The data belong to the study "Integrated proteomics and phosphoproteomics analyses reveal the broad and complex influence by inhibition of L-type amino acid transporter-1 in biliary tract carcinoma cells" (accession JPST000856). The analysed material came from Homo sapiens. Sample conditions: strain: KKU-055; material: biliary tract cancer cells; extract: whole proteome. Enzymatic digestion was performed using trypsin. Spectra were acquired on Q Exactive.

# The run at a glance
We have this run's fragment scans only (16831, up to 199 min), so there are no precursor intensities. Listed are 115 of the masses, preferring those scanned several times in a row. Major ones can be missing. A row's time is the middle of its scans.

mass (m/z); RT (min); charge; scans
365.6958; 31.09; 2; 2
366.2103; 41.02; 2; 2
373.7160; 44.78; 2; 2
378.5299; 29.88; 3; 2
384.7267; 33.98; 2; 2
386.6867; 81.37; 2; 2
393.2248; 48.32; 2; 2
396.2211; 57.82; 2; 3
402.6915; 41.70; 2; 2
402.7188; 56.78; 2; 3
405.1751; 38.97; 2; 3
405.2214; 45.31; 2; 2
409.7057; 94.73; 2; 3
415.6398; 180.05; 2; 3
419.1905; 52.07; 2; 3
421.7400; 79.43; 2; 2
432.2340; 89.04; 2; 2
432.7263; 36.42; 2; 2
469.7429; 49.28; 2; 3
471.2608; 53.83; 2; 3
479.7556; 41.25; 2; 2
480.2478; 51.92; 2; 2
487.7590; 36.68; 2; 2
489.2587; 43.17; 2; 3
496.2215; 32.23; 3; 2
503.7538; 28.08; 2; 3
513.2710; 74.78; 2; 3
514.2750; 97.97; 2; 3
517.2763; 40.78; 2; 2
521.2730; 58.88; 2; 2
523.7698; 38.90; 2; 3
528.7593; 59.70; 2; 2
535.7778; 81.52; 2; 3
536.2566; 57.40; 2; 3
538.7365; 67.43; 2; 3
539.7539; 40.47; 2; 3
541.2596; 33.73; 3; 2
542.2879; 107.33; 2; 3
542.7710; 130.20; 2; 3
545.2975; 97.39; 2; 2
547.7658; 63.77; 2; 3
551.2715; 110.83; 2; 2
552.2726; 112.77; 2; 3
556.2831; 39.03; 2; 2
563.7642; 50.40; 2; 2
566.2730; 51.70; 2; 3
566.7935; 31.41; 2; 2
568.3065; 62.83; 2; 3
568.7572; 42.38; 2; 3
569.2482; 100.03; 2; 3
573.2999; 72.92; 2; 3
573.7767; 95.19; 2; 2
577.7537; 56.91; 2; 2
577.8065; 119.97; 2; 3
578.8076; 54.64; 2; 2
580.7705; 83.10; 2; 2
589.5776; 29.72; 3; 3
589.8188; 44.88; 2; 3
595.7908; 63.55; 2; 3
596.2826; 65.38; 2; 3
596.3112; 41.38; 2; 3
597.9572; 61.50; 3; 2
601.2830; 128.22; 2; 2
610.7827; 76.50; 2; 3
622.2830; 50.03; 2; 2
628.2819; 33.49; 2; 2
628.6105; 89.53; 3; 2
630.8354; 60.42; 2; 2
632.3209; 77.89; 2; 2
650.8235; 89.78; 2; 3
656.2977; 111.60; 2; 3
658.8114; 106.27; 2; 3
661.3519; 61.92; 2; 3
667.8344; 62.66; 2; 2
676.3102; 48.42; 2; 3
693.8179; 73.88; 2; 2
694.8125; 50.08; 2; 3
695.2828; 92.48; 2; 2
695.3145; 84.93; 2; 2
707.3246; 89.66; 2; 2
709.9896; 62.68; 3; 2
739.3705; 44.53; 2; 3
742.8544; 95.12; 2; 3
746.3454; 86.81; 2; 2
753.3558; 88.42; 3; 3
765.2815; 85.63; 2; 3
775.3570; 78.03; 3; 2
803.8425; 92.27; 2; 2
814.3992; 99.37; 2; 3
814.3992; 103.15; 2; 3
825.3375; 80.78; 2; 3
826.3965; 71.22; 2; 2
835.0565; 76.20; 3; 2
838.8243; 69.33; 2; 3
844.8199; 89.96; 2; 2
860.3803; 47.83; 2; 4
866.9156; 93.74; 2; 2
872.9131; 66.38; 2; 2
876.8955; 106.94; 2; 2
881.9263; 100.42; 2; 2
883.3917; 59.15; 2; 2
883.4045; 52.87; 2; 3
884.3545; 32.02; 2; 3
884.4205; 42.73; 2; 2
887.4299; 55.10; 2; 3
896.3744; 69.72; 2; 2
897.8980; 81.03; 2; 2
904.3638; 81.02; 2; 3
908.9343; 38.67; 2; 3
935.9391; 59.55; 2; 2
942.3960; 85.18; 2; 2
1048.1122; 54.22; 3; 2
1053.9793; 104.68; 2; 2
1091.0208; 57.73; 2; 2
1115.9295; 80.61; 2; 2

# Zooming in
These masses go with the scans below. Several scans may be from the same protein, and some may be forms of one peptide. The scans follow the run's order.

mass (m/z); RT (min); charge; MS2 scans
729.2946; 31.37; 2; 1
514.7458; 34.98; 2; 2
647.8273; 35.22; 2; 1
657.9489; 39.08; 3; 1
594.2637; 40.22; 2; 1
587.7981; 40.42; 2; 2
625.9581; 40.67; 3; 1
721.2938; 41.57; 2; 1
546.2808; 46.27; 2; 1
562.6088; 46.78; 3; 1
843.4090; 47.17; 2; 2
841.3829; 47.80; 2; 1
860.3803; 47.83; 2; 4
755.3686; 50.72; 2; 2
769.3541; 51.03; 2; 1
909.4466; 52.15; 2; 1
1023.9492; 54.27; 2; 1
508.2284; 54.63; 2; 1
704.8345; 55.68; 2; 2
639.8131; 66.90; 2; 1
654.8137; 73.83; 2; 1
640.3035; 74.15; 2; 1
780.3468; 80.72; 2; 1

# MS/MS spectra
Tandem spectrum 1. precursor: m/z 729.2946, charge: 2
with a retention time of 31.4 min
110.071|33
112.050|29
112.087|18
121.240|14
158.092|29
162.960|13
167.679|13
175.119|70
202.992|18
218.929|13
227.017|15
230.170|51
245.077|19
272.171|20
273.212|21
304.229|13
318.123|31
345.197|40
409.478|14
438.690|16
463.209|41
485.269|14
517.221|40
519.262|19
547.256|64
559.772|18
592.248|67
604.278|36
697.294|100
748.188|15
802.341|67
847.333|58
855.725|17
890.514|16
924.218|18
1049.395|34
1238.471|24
Ions assigned: 112.09 [imm R-NH3] | 158.09 [y1-NH3] | 175.12 [y1] | 230.17 [tag ion] | 318.12 [y2-NH3] | 345.20 [b1] | 463.21 [y3] | 519.26 [a3] | 547.26 [b3] | 592.25 [y4] | 604.28 [b4] | 697.29 [parent-CH4SO++] | 802.34 [b6-CH4SO] | 847.33 [y7-CH4SO] | 1049.40 [y9-CH4SO]
Proposed peptides: {"[TMT6plex]-DSDGM[Oxidation]DEQC[Carbamidomethyl]R": "99%"}
Protein: Transcriptional regulator ATRX (ATRX, P46100)

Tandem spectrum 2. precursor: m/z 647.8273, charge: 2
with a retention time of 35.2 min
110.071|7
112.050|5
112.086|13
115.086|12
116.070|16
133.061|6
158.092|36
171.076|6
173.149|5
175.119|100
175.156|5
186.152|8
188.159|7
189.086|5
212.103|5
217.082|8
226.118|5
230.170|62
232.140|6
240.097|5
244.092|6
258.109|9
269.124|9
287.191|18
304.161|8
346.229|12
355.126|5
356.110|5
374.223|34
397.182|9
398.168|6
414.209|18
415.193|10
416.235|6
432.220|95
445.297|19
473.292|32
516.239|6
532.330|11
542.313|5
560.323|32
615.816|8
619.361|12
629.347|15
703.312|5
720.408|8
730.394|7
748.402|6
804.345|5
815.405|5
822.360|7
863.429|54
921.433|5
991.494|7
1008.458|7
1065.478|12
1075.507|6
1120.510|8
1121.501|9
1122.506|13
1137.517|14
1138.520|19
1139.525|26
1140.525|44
Ions assigned: 112.09 [imm R-NH3] | 158.09 [y1-NH3] | 171.08 [internal ST-H2O] | 175.12 [y1] | 189.09 [internal ST] | 217.08 [internal TD] | 230.17 [tag ion] | 240.10 [internal QE-H2O] | 244.09 [internal DQ] | 258.11 [internal QE] | 287.19 [b1] | 304.16 [y2] | 346.23 [a2] | 374.22 [b2] | 414.21 [y3-H2O] | 415.19 [y3-NH3] | 432.22 [y3] | 445.30 [a3] | 473.29 [b3] | 532.33 [a4] | 542.31 [b4-H2O] | 560.32 [b4] | 629.35 [b5-H2O] | 720.41 [a6] | 730.39 [b6-H2O] | 748.40 [b6] | 804.35 [y7-H2O] | 822.36 [y7] | 863.43 [b7] | 921.43 [y8] | 991.49 [b8] | 1008.46 [y9]
Proposed peptides: {"[TMT6plex]-GSVSSTDQER": "99%"}
Protein: Probable E3 ubiquitin-protein ligase IRF2BPL (IRF2BPL, Q9H1B7)

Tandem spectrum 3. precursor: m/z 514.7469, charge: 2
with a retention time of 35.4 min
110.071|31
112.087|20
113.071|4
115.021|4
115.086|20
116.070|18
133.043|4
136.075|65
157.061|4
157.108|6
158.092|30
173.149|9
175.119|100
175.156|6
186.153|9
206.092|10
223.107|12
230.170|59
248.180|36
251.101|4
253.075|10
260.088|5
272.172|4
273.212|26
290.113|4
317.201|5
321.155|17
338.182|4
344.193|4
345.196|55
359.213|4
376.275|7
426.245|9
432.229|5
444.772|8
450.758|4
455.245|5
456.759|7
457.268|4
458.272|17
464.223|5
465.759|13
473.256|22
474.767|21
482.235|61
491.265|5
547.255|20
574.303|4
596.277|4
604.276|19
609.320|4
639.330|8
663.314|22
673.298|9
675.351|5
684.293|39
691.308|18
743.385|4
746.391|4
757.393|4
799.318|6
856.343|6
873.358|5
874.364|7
Ions assigned: 112.09 [imm R-NH3] | 136.08 [imm Y] | 157.11 [y1-H2O] | 158.09 [y1-NH3] | 175.12 [y1] | 223.11 [internal SY-CO] | 230.17 [tag ion] | 251.10 [internal SY] | 260.09 [internal SDG] | 317.20 [a1] | 321.16 [y2-NH3] | 338.18 [y2] | 345.20 [b1] | 432.23 [b2] | 464.22 [y4-H2O] | 482.24 [y4] | 547.26 [b3] | 604.28 [b4] | 663.31 [a5] | 673.30 [b5-H2O] | 684.29 [y6] | 691.31 [b5]
Proposed peptides: {"[TMT6plex]-N[Deamidated]SDGSYR": "99%"}
Protein: Plasma membrane calcium-transporting ATPase 1 (ATP2B1, P20020)

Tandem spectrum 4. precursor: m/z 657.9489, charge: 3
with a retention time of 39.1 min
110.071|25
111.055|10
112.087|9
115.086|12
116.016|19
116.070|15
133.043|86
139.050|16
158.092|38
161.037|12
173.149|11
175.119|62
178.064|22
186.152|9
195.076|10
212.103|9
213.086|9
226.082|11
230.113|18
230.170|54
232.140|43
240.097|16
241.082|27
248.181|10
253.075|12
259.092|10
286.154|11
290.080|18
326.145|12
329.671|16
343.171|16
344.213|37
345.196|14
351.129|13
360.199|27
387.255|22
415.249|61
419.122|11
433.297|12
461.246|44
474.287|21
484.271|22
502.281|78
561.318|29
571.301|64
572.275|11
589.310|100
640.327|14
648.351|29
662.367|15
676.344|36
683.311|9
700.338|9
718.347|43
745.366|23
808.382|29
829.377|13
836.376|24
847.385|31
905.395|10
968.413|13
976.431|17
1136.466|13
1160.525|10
Ions assigned: 112.09 [imm R-NH3] | 133.04 [imm C(cam)] | 158.09 [y1-NH3] | 175.12 [y1] | 212.10 [internal QT-H2O] | 230.11 [internal QT] | 230.17 [tag ion] | 232.14 [y2] | 241.08 [internal EE-H2O] | 259.09 [internal EE] | 290.08 [internal C[Carbamidomethyl]E] | 343.17 [y3-NH3] | 344.21 [b2] | 360.20 [y3] | 387.26 [a3] | 415.25 [b3] | 419.12 [internal C[Carbamidomethyl]EE] | 461.25 [y4] | 474.29 [a4] | 484.27 [b4-H2O] | 502.28 [b4] | 561.32 [a5] | 571.30 [b5-H2O] | 572.28 [y5-NH3] | 589.31 [b5] | 648.35 [a6] | 676.34 [b6] | 700.34 [y6-H2O] | 718.35 [y6] | 808.38 [a7] | 829.38 [y7-H2O] | 836.38 [b7] | 847.39 [y7] | 976.43 [y8] | 1136.47 [y9]
Proposed peptides: {"[TMT6plex]-GGASSSC[Carbamidomethyl]C[Carbamidomethyl]EEEQTQGR": "99%"}
Protein: 18S rRNA aminocarboxypropyltransferase (TSR3, Q9UJK0)

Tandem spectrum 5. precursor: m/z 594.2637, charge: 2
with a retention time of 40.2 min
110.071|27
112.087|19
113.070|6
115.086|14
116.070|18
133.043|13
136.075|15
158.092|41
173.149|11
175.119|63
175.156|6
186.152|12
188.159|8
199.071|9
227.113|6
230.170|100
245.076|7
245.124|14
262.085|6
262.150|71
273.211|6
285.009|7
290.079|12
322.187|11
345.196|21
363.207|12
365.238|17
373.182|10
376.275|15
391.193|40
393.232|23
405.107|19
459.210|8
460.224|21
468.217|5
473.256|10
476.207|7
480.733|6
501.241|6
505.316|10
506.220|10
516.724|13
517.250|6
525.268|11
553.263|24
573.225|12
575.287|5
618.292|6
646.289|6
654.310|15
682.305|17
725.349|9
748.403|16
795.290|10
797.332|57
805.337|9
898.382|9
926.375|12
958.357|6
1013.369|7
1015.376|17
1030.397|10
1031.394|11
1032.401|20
Ions assigned: 112.09 [imm R-NH3] | 133.04 [imm C(cam)] | 136.08 [imm Y] | 158.09 [y1-NH3] | 175.12 [y1] | 230.17 [tag ion] | 245.08 [internal ED] | 245.12 [y2-NH3] | 262.09 [internal C[Carbamidomethyl]E-CO] | 262.15 [y2] | 290.08 [internal C[Carbamidomethyl]E] | 365.24 [a1] | 373.18 [y3-H2O] | 391.19 [y3] | 393.23 [b1] | 405.11 [internal C[Carbamidomethyl]ED] | 506.22 [y4] | 525.27 [a2] | 553.26 [b2] | 654.31 [a3] | 682.31 [b3] | 795.29 [y6] | 797.33 [b4] | 898.38 [a5] | 926.38 [b5]
Proposed peptides: {"[TMT6plex]-YC[Carbamidomethyl]EDESR": "99%"}
Protein: Symplekin (SYMPK, Q92797)

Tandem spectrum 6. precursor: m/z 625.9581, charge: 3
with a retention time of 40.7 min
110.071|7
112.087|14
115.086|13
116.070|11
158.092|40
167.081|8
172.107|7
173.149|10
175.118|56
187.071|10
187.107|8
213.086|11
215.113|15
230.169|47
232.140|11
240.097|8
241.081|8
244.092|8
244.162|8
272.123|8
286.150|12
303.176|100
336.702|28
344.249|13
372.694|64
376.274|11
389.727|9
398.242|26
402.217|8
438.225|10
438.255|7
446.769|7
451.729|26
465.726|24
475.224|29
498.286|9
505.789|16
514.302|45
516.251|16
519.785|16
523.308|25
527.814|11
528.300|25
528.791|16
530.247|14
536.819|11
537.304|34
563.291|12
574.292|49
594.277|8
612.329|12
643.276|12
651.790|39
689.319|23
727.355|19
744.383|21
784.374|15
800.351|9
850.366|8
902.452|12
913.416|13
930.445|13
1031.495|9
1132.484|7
Ions assigned: 112.09 [imm R-NH3] | 158.09 [y1-NH3] | 175.12 [y1] | 187.07 [internal EG] | 215.11 [y2-NH3] | 230.17 [tag ion] | 232.14 [y2] | 244.09 [internal QD] | 272.12 [internal DVG] | 286.15 [y3-NH3] | 303.18 [y3] | 372.69 [b5++] | 465.73 [b7++] | 475.22 [y5] | 498.29 [b2-NH3] | 530.25 [b8++] | 574.29 [y6] | 594.28 [b9++] | 612.33 [b4-NH3] | 643.28 [b10-NH3++] | 651.79 [b10++] | 689.32 [y7] | 727.36 [b5-NH3] | 744.38 [b5] | 784.37 [b6-NH3] | 800.35 [y8-NH3] | 902.45 [a7] | 913.42 [b7-NH3] | 930.45 [b7] | 1132.48 [y11]
Proposed peptides: {"[TMT6plex]-REGGDGEEQDVGDAGR": "99%"}
Protein: Leucine-rich repeat-containing protein 47 (LRRC47, Q8N1G4)

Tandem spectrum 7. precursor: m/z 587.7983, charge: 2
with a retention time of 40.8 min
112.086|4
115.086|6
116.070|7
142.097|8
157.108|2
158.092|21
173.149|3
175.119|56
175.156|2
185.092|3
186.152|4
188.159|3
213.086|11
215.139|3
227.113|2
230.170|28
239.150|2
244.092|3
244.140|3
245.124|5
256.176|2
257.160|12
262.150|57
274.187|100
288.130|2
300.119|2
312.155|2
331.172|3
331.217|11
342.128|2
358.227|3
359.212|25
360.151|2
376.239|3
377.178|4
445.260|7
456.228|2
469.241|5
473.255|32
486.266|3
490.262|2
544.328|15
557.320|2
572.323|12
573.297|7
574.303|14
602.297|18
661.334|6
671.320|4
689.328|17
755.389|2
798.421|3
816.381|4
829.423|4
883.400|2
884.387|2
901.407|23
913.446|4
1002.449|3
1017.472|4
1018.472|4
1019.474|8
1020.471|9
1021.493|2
Ions assigned: 112.09 [imm R-NH3] | 157.11 [y1-H2O] | 158.09 [y1-NH3] | 175.12 [y1] | 185.09 [internal SP] | 213.09 [internal PD] | 230.17 [tag ion] | 244.09 [internal NE] | 256.18 [y2-H2O] | 257.16 [y2-NH3] | 274.19 [y2] | 300.12 [internal SPD] | 312.16 [internal PDV] | 331.22 [a1] | 359.21 [b1] | 445.26 [a2] | 456.23 [b2-NH3] | 469.24 [y4-NH3] | 473.26 [b2] | 486.27 [y4] | 573.30 [y5] | 574.30 [a3] | 602.30 [b3] | 661.33 [a4] | 671.32 [b4-H2O] | 689.33 [b4] | 816.38 [y7] | 883.40 [b6-H2O] | 884.39 [b6-NH3] | 901.41 [b6]
Proposed peptides: {"[TMT6plex]-ENESPDVR": "99%"}
Protein: THO complex subunit 1 (THOC1, Q96FV9)

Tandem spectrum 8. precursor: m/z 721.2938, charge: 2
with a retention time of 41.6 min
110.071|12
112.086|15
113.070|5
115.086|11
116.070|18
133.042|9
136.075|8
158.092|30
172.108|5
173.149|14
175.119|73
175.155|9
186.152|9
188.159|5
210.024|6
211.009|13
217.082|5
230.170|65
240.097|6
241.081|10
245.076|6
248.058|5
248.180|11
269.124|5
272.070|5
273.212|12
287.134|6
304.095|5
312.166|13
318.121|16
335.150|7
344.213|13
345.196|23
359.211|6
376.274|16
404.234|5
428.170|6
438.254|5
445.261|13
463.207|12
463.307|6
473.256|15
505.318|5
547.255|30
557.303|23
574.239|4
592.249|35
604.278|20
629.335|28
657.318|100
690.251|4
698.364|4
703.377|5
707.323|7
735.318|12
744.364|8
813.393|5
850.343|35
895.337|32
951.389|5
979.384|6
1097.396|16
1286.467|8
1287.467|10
Against scan 1, the neutral mass is about 16.00 Da lighter. The peaks in common include scan 1's b1, b3, b4, y1, y3 and y4.
Ions assigned: 112.09 [imm R-NH3] | 133.04 [imm C(cam)] | 158.09 [y1-NH3] | 175.12 [y1] | 230.17 [tag ion] | 304.10 [internal DGM] | 318.12 [y2-NH3] | 335.15 [y2] | 345.20 [b1] | 404.23 [a2] | 463.21 [y3] | 547.26 [b3] | 574.24 [y4-H2O] | 592.25 [y4] | 604.28 [b4] | 690.25 [y5-NH3] | 707.32 [a5] | 735.32 [b5] | 850.34 [b6] | 895.34 [y7] | 951.39 [a7] | 979.38 [b7] | 1097.40 [y9]
Proposed peptides: {"[TMT6plex]-DSDGMDEQC[Carbamidomethyl]R": "90%"}
Protein: Transcriptional regulator ATRX (ATRX, P46100)

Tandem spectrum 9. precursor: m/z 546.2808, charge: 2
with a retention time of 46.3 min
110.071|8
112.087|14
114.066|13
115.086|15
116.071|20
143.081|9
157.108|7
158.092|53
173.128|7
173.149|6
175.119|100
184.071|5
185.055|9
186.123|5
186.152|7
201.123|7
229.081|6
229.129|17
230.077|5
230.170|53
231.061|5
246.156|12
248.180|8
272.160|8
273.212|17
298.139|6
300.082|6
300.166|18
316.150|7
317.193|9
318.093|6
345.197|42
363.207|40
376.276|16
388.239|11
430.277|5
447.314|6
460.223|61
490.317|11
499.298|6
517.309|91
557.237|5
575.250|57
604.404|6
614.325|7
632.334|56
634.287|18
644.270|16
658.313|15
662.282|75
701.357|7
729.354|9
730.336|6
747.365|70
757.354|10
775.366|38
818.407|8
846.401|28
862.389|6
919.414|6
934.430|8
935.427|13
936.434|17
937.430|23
Ions assigned: 112.09 [imm R-NH3] | 115.09 [internal AA-CO] | 143.08 [internal AA] | 157.11 [y1-H2O] | 158.09 [y1-NH3] | 173.13 [internal SL-CO] | 175.12 [y1] | 201.12 [internal SL] | 229.13 [y2-NH3] | 230.17 [tag ion] | 231.06 [internal N[Deamidated]D] | 246.16 [y2] | 272.16 [internal SLA] | 298.14 [internal DSL-H2O] | 300.08 [internal N[Deamidated]DS-H2O] | 300.17 [y3-NH3] | 316.15 [internal DSL] | 317.19 [y3] | 318.09 [internal N[Deamidated]DS] | 345.20 [b1] | 430.28 [y4] | 460.22 [b2] | 499.30 [y5-H2O] | 517.31 [y5] | 557.24 [b3-H2O] | 575.25 [b3] | 614.33 [y6-H2O] | 632.33 [y6] | 634.29 [a4] | 644.27 [b4-H2O] | 662.28 [b4] | 729.35 [y7-H2O] | 730.34 [y7-NH3] | 747.37 [y7] | 757.35 [b5-H2O] | 775.37 [b5] | 818.41 [a6] | 846.40 [b6]
Proposed peptides: {"[TMT6plex]-DN[Deamidated]DSLAAR": "99%"}
Protein: Delta-1-pyrroline-5-carboxylate synthase (ALDH18A1, P54886)

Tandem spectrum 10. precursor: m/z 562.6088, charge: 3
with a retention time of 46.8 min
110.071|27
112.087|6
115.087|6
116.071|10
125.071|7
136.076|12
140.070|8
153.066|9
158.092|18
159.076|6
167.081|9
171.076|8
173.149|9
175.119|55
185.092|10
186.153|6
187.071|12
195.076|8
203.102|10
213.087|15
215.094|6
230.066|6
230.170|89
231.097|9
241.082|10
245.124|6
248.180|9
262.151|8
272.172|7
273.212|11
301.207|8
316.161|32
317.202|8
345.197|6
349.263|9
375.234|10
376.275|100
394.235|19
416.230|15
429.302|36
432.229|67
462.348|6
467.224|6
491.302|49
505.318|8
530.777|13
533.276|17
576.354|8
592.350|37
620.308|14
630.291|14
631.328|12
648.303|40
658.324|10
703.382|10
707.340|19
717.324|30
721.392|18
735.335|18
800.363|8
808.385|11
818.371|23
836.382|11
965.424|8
Ions assigned: 203.10 [internal TE-CO] | 213.09 [internal TE-H2O] | 230.17 [tag ion] | 231.10 [internal TE] | 317.20 [b1] | 376.28 [y1] | 432.23 [b2] | 491.30 [y2] | 533.28 [a3] | 592.35 [y3] | 620.31 [a4] | 630.29 [b4-H2O] | 648.30 [b4] | 703.38 [y4-H2O] | 707.34 [a5] | 717.32 [b5-H2O] | 721.39 [y4] | 735.34 [b5] | 808.39 [a6] | 818.37 [b6-H2O] | 836.38 [b6] | 965.42 [b7]
Proposed peptides: {"[TMT6plex]-SDESSTEETDK[TMT6plex]": "99%"}
Protein: THO complex subunit 2 (THOC2, Q8NI27)

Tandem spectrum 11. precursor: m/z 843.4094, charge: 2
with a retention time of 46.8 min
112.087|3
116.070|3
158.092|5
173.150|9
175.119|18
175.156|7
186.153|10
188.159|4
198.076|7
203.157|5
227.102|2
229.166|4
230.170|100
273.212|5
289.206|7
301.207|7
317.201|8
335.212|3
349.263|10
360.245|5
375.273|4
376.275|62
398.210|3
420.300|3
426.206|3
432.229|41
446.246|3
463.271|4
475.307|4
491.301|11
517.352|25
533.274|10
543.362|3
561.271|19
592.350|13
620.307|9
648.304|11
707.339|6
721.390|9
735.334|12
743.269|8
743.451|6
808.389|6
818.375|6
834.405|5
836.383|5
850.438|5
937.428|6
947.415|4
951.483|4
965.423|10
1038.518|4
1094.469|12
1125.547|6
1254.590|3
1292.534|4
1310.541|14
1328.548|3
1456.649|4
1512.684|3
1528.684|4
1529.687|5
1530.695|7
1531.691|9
The same neutral mass as scan 10, at another charge and at about the same time. Recurring here: scan 10's b4, b5, b6, b7, y1, y2, y3 and y4.
Ions assigned: 230.17 [tag ion] | 289.21 [a1] | 317.20 [b1] | 376.28 [y1] | 432.23 [b2] | 491.30 [y2] | 533.27 [a3] | 561.27 [b3] | 592.35 [y3] | 620.31 [a4] | 648.30 [b4] | 707.34 [a5] | 721.39 [y4] | 735.33 [b5] | 808.39 [a6] | 818.38 [b6-H2O] | 834.41 [parent-H2O++] | 836.38 [b6] | 850.44 [y5] | 937.43 [a7] | 947.42 [b7-H2O] | 951.48 [y6] | 965.42 [b7] | 1038.52 [y7] | 1094.47 [b8] | 1125.55 [y8] | 1254.59 [y9] | 1292.53 [b10-H2O] | 1310.54 [b10]
Proposed peptides: {"[TMT6plex]-SDESSTEETDK[TMT6plex]": "99%"}
Protein: THO complex subunit 2 (THOC2, Q8NI27)

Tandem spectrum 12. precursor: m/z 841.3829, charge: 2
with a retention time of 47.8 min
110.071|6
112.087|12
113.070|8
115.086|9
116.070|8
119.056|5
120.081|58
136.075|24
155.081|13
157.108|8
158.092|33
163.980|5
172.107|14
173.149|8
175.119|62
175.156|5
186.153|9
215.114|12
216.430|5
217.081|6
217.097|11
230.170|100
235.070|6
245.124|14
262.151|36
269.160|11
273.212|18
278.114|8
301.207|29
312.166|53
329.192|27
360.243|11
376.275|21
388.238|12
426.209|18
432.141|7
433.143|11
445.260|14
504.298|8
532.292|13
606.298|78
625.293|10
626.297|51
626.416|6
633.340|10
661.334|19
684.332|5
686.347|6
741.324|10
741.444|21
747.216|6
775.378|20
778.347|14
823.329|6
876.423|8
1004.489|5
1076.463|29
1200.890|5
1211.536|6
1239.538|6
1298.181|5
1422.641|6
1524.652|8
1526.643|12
Ions assigned: 112.09 [imm R-NH3] | 136.08 [imm Y] | 155.08 [internal PG] | 157.11 [y1-H2O] | 158.09 [y1-NH3] | 175.12 [y1] | 215.11 [y2-NH3] | 217.08 [internal SE] | 230.17 [tag ion] | 273.21 [a1] | 278.11 [internal YN] | 301.21 [b1] | 312.17 [y3-NH3] | 329.19 [y3] | 360.24 [a2] | 388.24 [b2] | 426.21 [y4-NH3] | 445.26 [b3] | 504.30 [a4] | 532.29 [b4] | 606.30 [y5] | 633.34 [a5] | 661.33 [b5] | 775.38 [b6] | 778.35 [y7] | 1076.46 [b9] | 1211.54 [a10] | 1239.54 [b10]
Proposed peptides: {"[TMT6plex]-ASGSENEGDYNPGR": "99%"}
Protein: DNA topoisomerase 2-beta (TOP2B, Q02880)

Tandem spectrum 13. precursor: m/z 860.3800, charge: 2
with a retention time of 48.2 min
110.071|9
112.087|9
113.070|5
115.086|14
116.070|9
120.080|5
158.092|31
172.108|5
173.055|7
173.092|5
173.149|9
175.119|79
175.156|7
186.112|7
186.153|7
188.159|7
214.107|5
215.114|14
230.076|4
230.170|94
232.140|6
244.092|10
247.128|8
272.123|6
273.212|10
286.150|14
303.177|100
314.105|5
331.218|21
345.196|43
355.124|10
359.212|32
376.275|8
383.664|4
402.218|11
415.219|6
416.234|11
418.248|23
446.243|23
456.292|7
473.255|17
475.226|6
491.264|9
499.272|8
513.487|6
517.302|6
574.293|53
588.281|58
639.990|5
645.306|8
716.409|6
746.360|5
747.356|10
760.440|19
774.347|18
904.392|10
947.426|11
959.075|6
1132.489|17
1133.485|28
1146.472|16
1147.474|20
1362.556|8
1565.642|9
Against scan 6, the neutral mass is about 156.11 Da lighter. The peaks in common include scan 6's y1, y2, y3, y5, y6 and y11. Shifted by that mass: that scan's b5 to 588.28 (b4 here), b7 to 774.35 (b6 here).
Ions assigned: 112.09 [imm R-NH3] | 158.09 [y1-NH3] | 173.06 [internal GD] | 175.12 [y1] | 215.11 [y2-NH3] | 230.08 [internal GGD] | 230.17 [tag ion] | 232.14 [y2] | 244.09 [internal QD] | 272.12 [internal DVG] | 286.15 [y3-NH3] | 303.18 [y3] | 331.22 [a1] | 359.21 [b1] | 416.23 [b2] | 473.26 [b3] | 475.23 [y5] | 574.29 [y6] | 588.28 [b4] | 645.31 [b5] | 774.35 [b6] | 1132.49 [y11] | 1146.47 [b9] | 1147.47 [b9 isotope]
Proposed peptides: {"[TMT6plex]-EGGDGEEQDVGDAGR": "90%"}
Protein: Leucine-rich repeat-containing protein 47 (LRRC47, Q8N1G4)

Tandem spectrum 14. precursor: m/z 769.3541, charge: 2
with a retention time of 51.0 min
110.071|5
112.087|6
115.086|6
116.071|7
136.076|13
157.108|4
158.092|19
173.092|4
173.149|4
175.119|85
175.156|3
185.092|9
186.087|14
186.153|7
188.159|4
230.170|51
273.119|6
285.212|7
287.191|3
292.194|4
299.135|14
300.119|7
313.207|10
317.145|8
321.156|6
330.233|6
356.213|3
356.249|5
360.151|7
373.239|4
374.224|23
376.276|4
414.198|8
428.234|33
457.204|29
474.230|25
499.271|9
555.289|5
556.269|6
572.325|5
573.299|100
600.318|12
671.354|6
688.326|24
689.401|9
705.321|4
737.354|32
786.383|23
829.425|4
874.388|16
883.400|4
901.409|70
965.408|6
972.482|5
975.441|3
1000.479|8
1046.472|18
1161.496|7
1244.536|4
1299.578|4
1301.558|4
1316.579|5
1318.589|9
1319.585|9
Ions assigned: 112.09 [imm R-NH3] | 157.11 [y1-H2O] | 158.09 [y1-NH3] | 173.09 [internal AT] | 175.12 [y1] | 185.09 [internal PS] | 230.17 [tag ion] | 273.12 [y2-NH3] | 300.12 [internal PSD] | 360.15 [y3-NH3] | 428.23 [b2-CH4SO] | 457.20 [y4-NH3] | 474.23 [y4] | 499.27 [b3-CH4SO] | 555.29 [y5-H2O] | 556.27 [y5-NH3] | 573.30 [y5] | 600.32 [b4-CH4SO] | 671.35 [b5-CH4SO] | 688.33 [y6] | 737.35 [parent-CH4SO++] | 786.38 [b6-CH4SO] | 874.39 [y8] | 901.41 [b7-CH4SO] | 965.41 [b7] | 975.44 [y9] | 1000.48 [b8-CH4SO] | 1046.47 [y10] | 1161.50 [y11]
Proposed peptides: {"[TMT6plex]-M[Oxidation]DATAN[Deamidated]DVPSDR": "98%"}
Protein: Protein disulfide-isomerase A4 (PDIA4, P13667)

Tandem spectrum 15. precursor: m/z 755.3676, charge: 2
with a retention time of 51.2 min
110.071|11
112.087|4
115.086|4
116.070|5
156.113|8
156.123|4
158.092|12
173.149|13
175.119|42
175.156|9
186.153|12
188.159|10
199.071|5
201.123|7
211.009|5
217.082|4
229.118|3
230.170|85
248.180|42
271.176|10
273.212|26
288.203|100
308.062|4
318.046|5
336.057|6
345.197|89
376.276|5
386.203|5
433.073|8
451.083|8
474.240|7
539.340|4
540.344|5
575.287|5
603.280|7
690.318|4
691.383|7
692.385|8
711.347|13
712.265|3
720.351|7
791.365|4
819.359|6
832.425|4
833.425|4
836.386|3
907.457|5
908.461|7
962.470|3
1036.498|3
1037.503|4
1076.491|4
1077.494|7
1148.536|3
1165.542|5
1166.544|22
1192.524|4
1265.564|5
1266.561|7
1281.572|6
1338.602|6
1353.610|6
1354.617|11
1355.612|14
Ions assigned: 230.17 [tag ion] | 345.20 [b1] | 474.24 [b2] | 575.29 [a3] | 603.28 [b3] | 690.32 [b4] | 691.38 [y4] | 791.37 [a5] | 819.36 [b5] | 907.46 [y6] | 1036.50 [y7] | 1037.50 [y7 isotope] | 1165.54 [y8]
Proposed peptides: {"[TMT6plex]-N[Deamidated]EESEK[TMT6plex]EDA": "98%"}
Protein: Large ribosomal subunit protein uL1m (MRPL1, Q9BYD6)

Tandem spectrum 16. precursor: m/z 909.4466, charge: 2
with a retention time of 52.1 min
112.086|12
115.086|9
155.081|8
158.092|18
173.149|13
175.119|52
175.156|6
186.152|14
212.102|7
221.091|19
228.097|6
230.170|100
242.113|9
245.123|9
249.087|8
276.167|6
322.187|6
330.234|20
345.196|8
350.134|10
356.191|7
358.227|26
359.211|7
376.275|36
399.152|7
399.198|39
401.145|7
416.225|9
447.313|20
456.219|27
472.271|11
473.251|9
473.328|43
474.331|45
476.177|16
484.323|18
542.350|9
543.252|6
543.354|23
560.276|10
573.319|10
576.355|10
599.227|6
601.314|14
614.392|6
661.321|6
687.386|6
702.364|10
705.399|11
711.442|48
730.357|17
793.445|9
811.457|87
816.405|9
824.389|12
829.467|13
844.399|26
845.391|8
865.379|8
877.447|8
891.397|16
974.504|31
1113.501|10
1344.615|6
Ions assigned: 230.17 [tag ion] | 330.23 [a1] | 358.23 [b1] | 376.28 [y1] | 399.15 [internal PGDE] | 447.31 [y2] | 472.27 [b2] | 573.32 [a3] | 576.36 [y3] | 599.23 [internal PGDEEA] | 601.31 [b3] | 687.39 [y4-H2O] | 702.36 [a4] | 705.40 [y4] | 730.36 [b4] | 816.41 [a5] | 844.40 [b5] | 877.45 [y6] | 974.50 [y7] | 1113.50 [b8]
Proposed peptides: {"[TMT6plex]-QNEENPGDEEAK[TMT6plex]": "99%"}
Protein: Transcriptional regulator ATRX (ATRX, P46100)

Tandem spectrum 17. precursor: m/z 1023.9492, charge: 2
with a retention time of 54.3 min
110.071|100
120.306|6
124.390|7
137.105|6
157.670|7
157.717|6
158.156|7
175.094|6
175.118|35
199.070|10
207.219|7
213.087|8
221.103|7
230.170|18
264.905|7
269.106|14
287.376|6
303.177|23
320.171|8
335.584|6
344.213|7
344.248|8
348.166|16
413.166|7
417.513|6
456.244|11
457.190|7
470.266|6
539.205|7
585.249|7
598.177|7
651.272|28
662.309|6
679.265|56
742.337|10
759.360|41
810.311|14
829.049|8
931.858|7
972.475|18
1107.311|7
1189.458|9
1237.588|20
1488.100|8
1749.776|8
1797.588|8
Ions assigned: 110.07 [imm H] | 175.12 [y1] | 230.17 [tag ion] | 303.18 [y2] | 457.19 [internal PTEE] | 585.25 [internal PTEEQ] | 662.31 [y5] | 742.34 [y6-NH3] | 759.36 [y6] | 972.48 [y8] | 1189.46 [b7] | 1237.59 [y10]
Proposed peptides: {"[TMT6plex]-S[Phospho]EHM[Oxidation]HQNVPTEEQR": "95%"}
Protein: Transcriptional regulator ATRX (ATRX, P46100)

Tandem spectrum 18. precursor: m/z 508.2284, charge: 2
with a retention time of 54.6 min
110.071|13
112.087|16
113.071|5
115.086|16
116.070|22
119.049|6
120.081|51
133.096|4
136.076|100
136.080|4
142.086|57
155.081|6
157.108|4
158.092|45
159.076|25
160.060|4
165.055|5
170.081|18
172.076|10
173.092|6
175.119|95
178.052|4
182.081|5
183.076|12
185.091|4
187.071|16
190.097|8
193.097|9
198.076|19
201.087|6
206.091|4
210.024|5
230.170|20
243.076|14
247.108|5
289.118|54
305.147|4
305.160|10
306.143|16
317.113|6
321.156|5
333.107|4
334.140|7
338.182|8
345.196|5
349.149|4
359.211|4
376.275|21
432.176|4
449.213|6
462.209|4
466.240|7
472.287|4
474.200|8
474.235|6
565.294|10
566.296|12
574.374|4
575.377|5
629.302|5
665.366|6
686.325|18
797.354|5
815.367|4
Ions assigned: 112.09 [imm R-NH3] | 136.08 [imm Y] | 157.11 [y1-H2O] | 158.09 [y1-NH3] | 173.09 [a2] | 175.12 [y1] | 183.08 [b2-H2O] | 201.09 [b2] | 321.16 [y2-NH3] | 338.18 [y2] | 349.15 [internal GYQ] | 449.21 [y3-NH3] | 466.24 [y3] | 629.30 [y4] | 686.33 [y5] | 797.35 [y6-H2O] | 815.37 [y6]
Proposed peptides: {"[Acetyl]-SAEGYQYR": "99%"}
Protein: Phosphatidylinositol 3-kinase regulatory subunit alpha (PIK3R1, P27986)

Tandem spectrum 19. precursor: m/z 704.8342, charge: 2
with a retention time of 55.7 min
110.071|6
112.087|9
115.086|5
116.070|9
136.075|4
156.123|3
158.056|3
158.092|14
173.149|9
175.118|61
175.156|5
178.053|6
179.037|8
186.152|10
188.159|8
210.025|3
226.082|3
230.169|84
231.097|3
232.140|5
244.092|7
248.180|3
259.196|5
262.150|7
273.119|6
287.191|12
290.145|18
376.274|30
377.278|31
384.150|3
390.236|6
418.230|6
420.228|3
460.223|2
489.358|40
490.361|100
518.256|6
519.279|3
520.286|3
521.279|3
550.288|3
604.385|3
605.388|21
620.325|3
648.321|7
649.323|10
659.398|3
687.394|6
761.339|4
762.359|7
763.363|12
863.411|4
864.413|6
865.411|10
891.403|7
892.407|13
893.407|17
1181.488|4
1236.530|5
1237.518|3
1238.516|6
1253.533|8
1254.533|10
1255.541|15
Ions assigned: 112.09 [imm R-NH3] | 158.09 [y1-NH3] | 175.12 [y1] | 230.17 [tag ion] | 259.20 [a1] | 273.12 [y2-NH3] | 287.19 [b1] | 290.15 [y2] | 390.24 [a2] | 418.23 [b2] | 518.26 [y4] | 519.28 [b3] | 620.33 [a4] | 648.32 [b4] | 761.34 [y6] | 762.36 [b5] | 863.41 [a6] | 891.40 [b6]
Proposed peptides: {"[TMT6plex]-GMTENEVEDR": "99%"}
Protein: Cullin-2 (CUL2, Q13617)

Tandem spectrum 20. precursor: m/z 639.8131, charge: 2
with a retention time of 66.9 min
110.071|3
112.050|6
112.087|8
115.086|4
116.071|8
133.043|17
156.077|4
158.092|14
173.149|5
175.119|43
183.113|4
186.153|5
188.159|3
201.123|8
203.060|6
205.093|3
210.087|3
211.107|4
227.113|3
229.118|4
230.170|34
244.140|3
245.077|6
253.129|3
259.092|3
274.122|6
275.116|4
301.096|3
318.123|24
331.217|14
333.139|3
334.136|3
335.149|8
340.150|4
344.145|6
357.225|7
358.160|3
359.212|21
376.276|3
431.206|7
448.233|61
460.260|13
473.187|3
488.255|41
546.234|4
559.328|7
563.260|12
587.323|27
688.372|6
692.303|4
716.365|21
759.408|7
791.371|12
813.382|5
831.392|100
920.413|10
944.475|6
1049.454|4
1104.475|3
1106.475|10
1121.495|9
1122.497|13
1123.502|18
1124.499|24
Ions assigned: 112.09 [imm R-NH3] | 133.04 [imm C(cam)] | 158.09 [y1-NH3] | 175.12 [y1] | 201.12 [internal EV-CO] | 211.11 [internal EV-H2O] | 229.12 [internal EV] | 230.17 [tag ion] | 245.08 [internal ED] | 274.12 [internal LC[Carbamidomethyl]] | 318.12 [y2-NH3] | 331.22 [a1] | 335.15 [y2] | 340.15 [internal EVE-H2O] | 344.15 [internal VED] | 358.16 [internal EVE] | 359.21 [b1] | 431.21 [y3-NH3] | 448.23 [y3] | 460.26 [a2] | 473.19 [internal EVED] | 488.26 [b2] | 546.23 [y4-NH3] | 559.33 [a3] | 563.26 [y4] | 587.32 [b3] | 688.37 [a4] | 692.30 [y5] | 716.37 [b4] | 791.37 [y6] | 813.38 [b5-H2O] | 831.39 [b5] | 920.41 [y7] | 944.48 [b6]
Proposed peptides: {"[TMT6plex]-EEVEDLC[Carbamidomethyl]R": "99%"}
Protein: Delta-1-pyrroline-5-carboxylate synthase (ALDH18A1, P54886)

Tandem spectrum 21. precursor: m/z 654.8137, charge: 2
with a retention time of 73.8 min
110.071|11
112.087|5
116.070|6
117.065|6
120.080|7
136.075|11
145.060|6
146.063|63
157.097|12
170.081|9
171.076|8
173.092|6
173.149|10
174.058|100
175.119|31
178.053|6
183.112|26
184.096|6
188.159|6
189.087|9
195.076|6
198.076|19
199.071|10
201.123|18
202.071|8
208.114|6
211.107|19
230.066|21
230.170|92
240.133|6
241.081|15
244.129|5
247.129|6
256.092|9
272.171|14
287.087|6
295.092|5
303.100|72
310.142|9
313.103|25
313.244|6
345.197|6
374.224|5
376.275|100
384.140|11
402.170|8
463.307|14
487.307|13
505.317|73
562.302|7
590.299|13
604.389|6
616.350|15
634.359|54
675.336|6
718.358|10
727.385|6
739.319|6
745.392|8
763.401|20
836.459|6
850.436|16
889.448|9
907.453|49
Ions assigned: 117.07 [internal GS-CO] | 145.06 [internal GS] | 146.06 [a1] | 157.10 [internal VG] | 174.06 [b1] | 230.17 [tag ion] | 244.13 [internal VGS] | 303.10 [b2] | 376.28 [y1] | 402.17 [b3] | 487.31 [y2-H2O] | 505.32 [y2] | 616.35 [y3-H2O] | 634.36 [y3] | 745.39 [y4-H2O] | 763.40 [y4] | 850.44 [y5] | 889.45 [y6-H2O] | 907.45 [y6]
Proposed peptides: {"[Acetyl]-MEVGSEEEK[TMT6plex]": "99%"}
Protein: Centrosomal protein of 112 kDa (CEP112, Q8N8E3)

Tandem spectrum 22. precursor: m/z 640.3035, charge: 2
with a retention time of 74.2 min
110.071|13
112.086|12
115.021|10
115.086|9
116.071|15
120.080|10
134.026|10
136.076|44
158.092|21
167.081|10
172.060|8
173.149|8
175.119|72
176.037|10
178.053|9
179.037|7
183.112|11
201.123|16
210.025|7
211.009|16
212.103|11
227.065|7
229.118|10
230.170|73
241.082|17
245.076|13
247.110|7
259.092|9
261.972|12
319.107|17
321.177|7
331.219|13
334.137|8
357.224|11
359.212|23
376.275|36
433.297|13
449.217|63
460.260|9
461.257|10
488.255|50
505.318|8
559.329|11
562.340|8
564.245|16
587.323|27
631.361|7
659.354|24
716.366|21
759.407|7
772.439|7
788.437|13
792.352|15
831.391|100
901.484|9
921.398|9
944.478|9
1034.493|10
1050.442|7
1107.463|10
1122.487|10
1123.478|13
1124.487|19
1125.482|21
Ions assigned: no ion series assigned
Proposed peptides: unknown

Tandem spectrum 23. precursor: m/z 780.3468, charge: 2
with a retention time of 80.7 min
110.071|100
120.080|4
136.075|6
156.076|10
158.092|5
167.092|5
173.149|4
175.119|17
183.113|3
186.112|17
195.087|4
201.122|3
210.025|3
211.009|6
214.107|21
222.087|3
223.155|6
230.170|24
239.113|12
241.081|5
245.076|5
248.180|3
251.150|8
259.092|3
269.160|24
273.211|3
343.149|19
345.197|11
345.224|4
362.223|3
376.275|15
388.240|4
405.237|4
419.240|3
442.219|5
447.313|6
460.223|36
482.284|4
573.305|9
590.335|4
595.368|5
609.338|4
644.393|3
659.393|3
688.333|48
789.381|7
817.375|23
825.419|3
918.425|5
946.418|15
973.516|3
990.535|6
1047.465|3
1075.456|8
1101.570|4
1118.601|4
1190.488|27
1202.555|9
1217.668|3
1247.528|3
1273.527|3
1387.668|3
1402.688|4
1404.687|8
Ions assigned: 110.07 [imm H] | 230.17 [tag ion] | 239.11 [internal TH] | 241.08 [internal EE-H2O] | 245.08 [internal DE] | 251.15 [y2-H2O] | 259.09 [internal EE] | 269.16 [y2] | 345.20 [b1] | 460.22 [b2] | 573.31 [b3] | 688.33 [b4] | 789.38 [a5] | 817.38 [b5] | 918.43 [a6] | 946.42 [b6] | 1047.47 [a7] | 1075.46 [b7] | 1190.49 [b8] | 1273.53 [b9-H2O]
Proposed peptides: {"[TMT6plex]-DDLDEEEDTHL": "99%"}
Protein: Podocalyxin (PODXL, O00592)

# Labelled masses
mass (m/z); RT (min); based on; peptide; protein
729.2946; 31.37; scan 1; [TMT6plex]-DSDGM[Oxidation]DEQC[Carbamidomethyl]R; ATRX
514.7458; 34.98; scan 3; [TMT6plex]-N[Deamidated]SDGSYR; ATP2B1
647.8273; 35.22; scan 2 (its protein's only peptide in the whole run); [TMT6plex]-GSVSSTDQER; IRF2BPL (rests on one peptide)
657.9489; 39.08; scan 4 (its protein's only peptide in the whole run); [TMT6plex]-GGASSSC[Carbamidomethyl]C[Carbamidomethyl]EEEQTQGR; TSR3 (rests on one peptide)
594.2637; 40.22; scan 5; [TMT6plex]-YC[Carbamidomethyl]EDESR; SYMPK
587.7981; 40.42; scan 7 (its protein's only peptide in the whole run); [TMT6plex]-ENESPDVR; THOC1 (rests on one peptide)
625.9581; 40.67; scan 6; [TMT6plex]-REGGDGEEQDVGDAGR; LRRC47
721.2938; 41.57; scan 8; [TMT6plex]-DSDGMDEQC[Carbamidomethyl]R; ATRX
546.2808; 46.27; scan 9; [TMT6plex]-DN[Deamidated]DSLAAR; ALDH18A1
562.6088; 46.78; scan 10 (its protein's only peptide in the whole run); [TMT6plex]-SDESSTEETDK[TMT6plex]; THOC2 (rests on one peptide)
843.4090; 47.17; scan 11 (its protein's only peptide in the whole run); [TMT6plex]-SDESSTEETDK[TMT6plex]; THOC2 (rests on one peptide)
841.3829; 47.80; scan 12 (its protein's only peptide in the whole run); [TMT6plex]-ASGSENEGDYNPGR; TOP2B (rests on one peptide)
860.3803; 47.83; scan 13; [TMT6plex]-EGGDGEEQDVGDAGR; LRRC47
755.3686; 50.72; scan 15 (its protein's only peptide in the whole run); [TMT6plex]-N[Deamidated]EESEK[TMT6plex]EDA; MRPL1 (rests on one peptide)
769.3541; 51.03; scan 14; [TMT6plex]-M[Oxidation]DATAN[Deamidated]DVPSDR; PDIA4
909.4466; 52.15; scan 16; [TMT6plex]-QNEENPGDEEAK[TMT6plex]; ATRX
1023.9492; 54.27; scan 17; [TMT6plex]-S[Phospho]EHM[Oxidation]HQNVPTEEQR; ATRX
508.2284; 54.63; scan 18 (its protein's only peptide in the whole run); [Acetyl]-SAEGYQYR; PIK3R1 (rests on one peptide)
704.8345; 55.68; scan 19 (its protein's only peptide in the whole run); [TMT6plex]-GMTENEVEDR; CUL2 (rests on one peptide)
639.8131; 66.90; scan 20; [TMT6plex]-EEVEDLC[Carbamidomethyl]R; ALDH18A1
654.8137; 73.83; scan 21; [Acetyl]-MEVGSEEEK[TMT6plex]; CEP112
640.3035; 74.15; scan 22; unlabelled; -
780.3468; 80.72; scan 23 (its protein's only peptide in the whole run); [TMT6plex]-DDLDEEEDTHL; PODXL (rests on one peptide)

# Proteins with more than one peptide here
- Scans 1, 8, 16 and 17: 3 peptides of Transcriptional regulator ATRX (ATRX, P46100). These scans cover residues 212-221, 471-484 and 1306-1317 of its 2492 residues.
- Scans 6 and 13: 2 peptides of Leucine-rich repeat-containing protein 47 (LRRC47, Q8N1G4). These scans cover residues 291-306 of its 583 residues.
- Scans 9 and 20: 2 peptides of Delta-1-pyrroline-5-carboxylate synthase (ALDH18A1, P54886). These scans cover residues 245-252 and 540-547 of its 795 residues.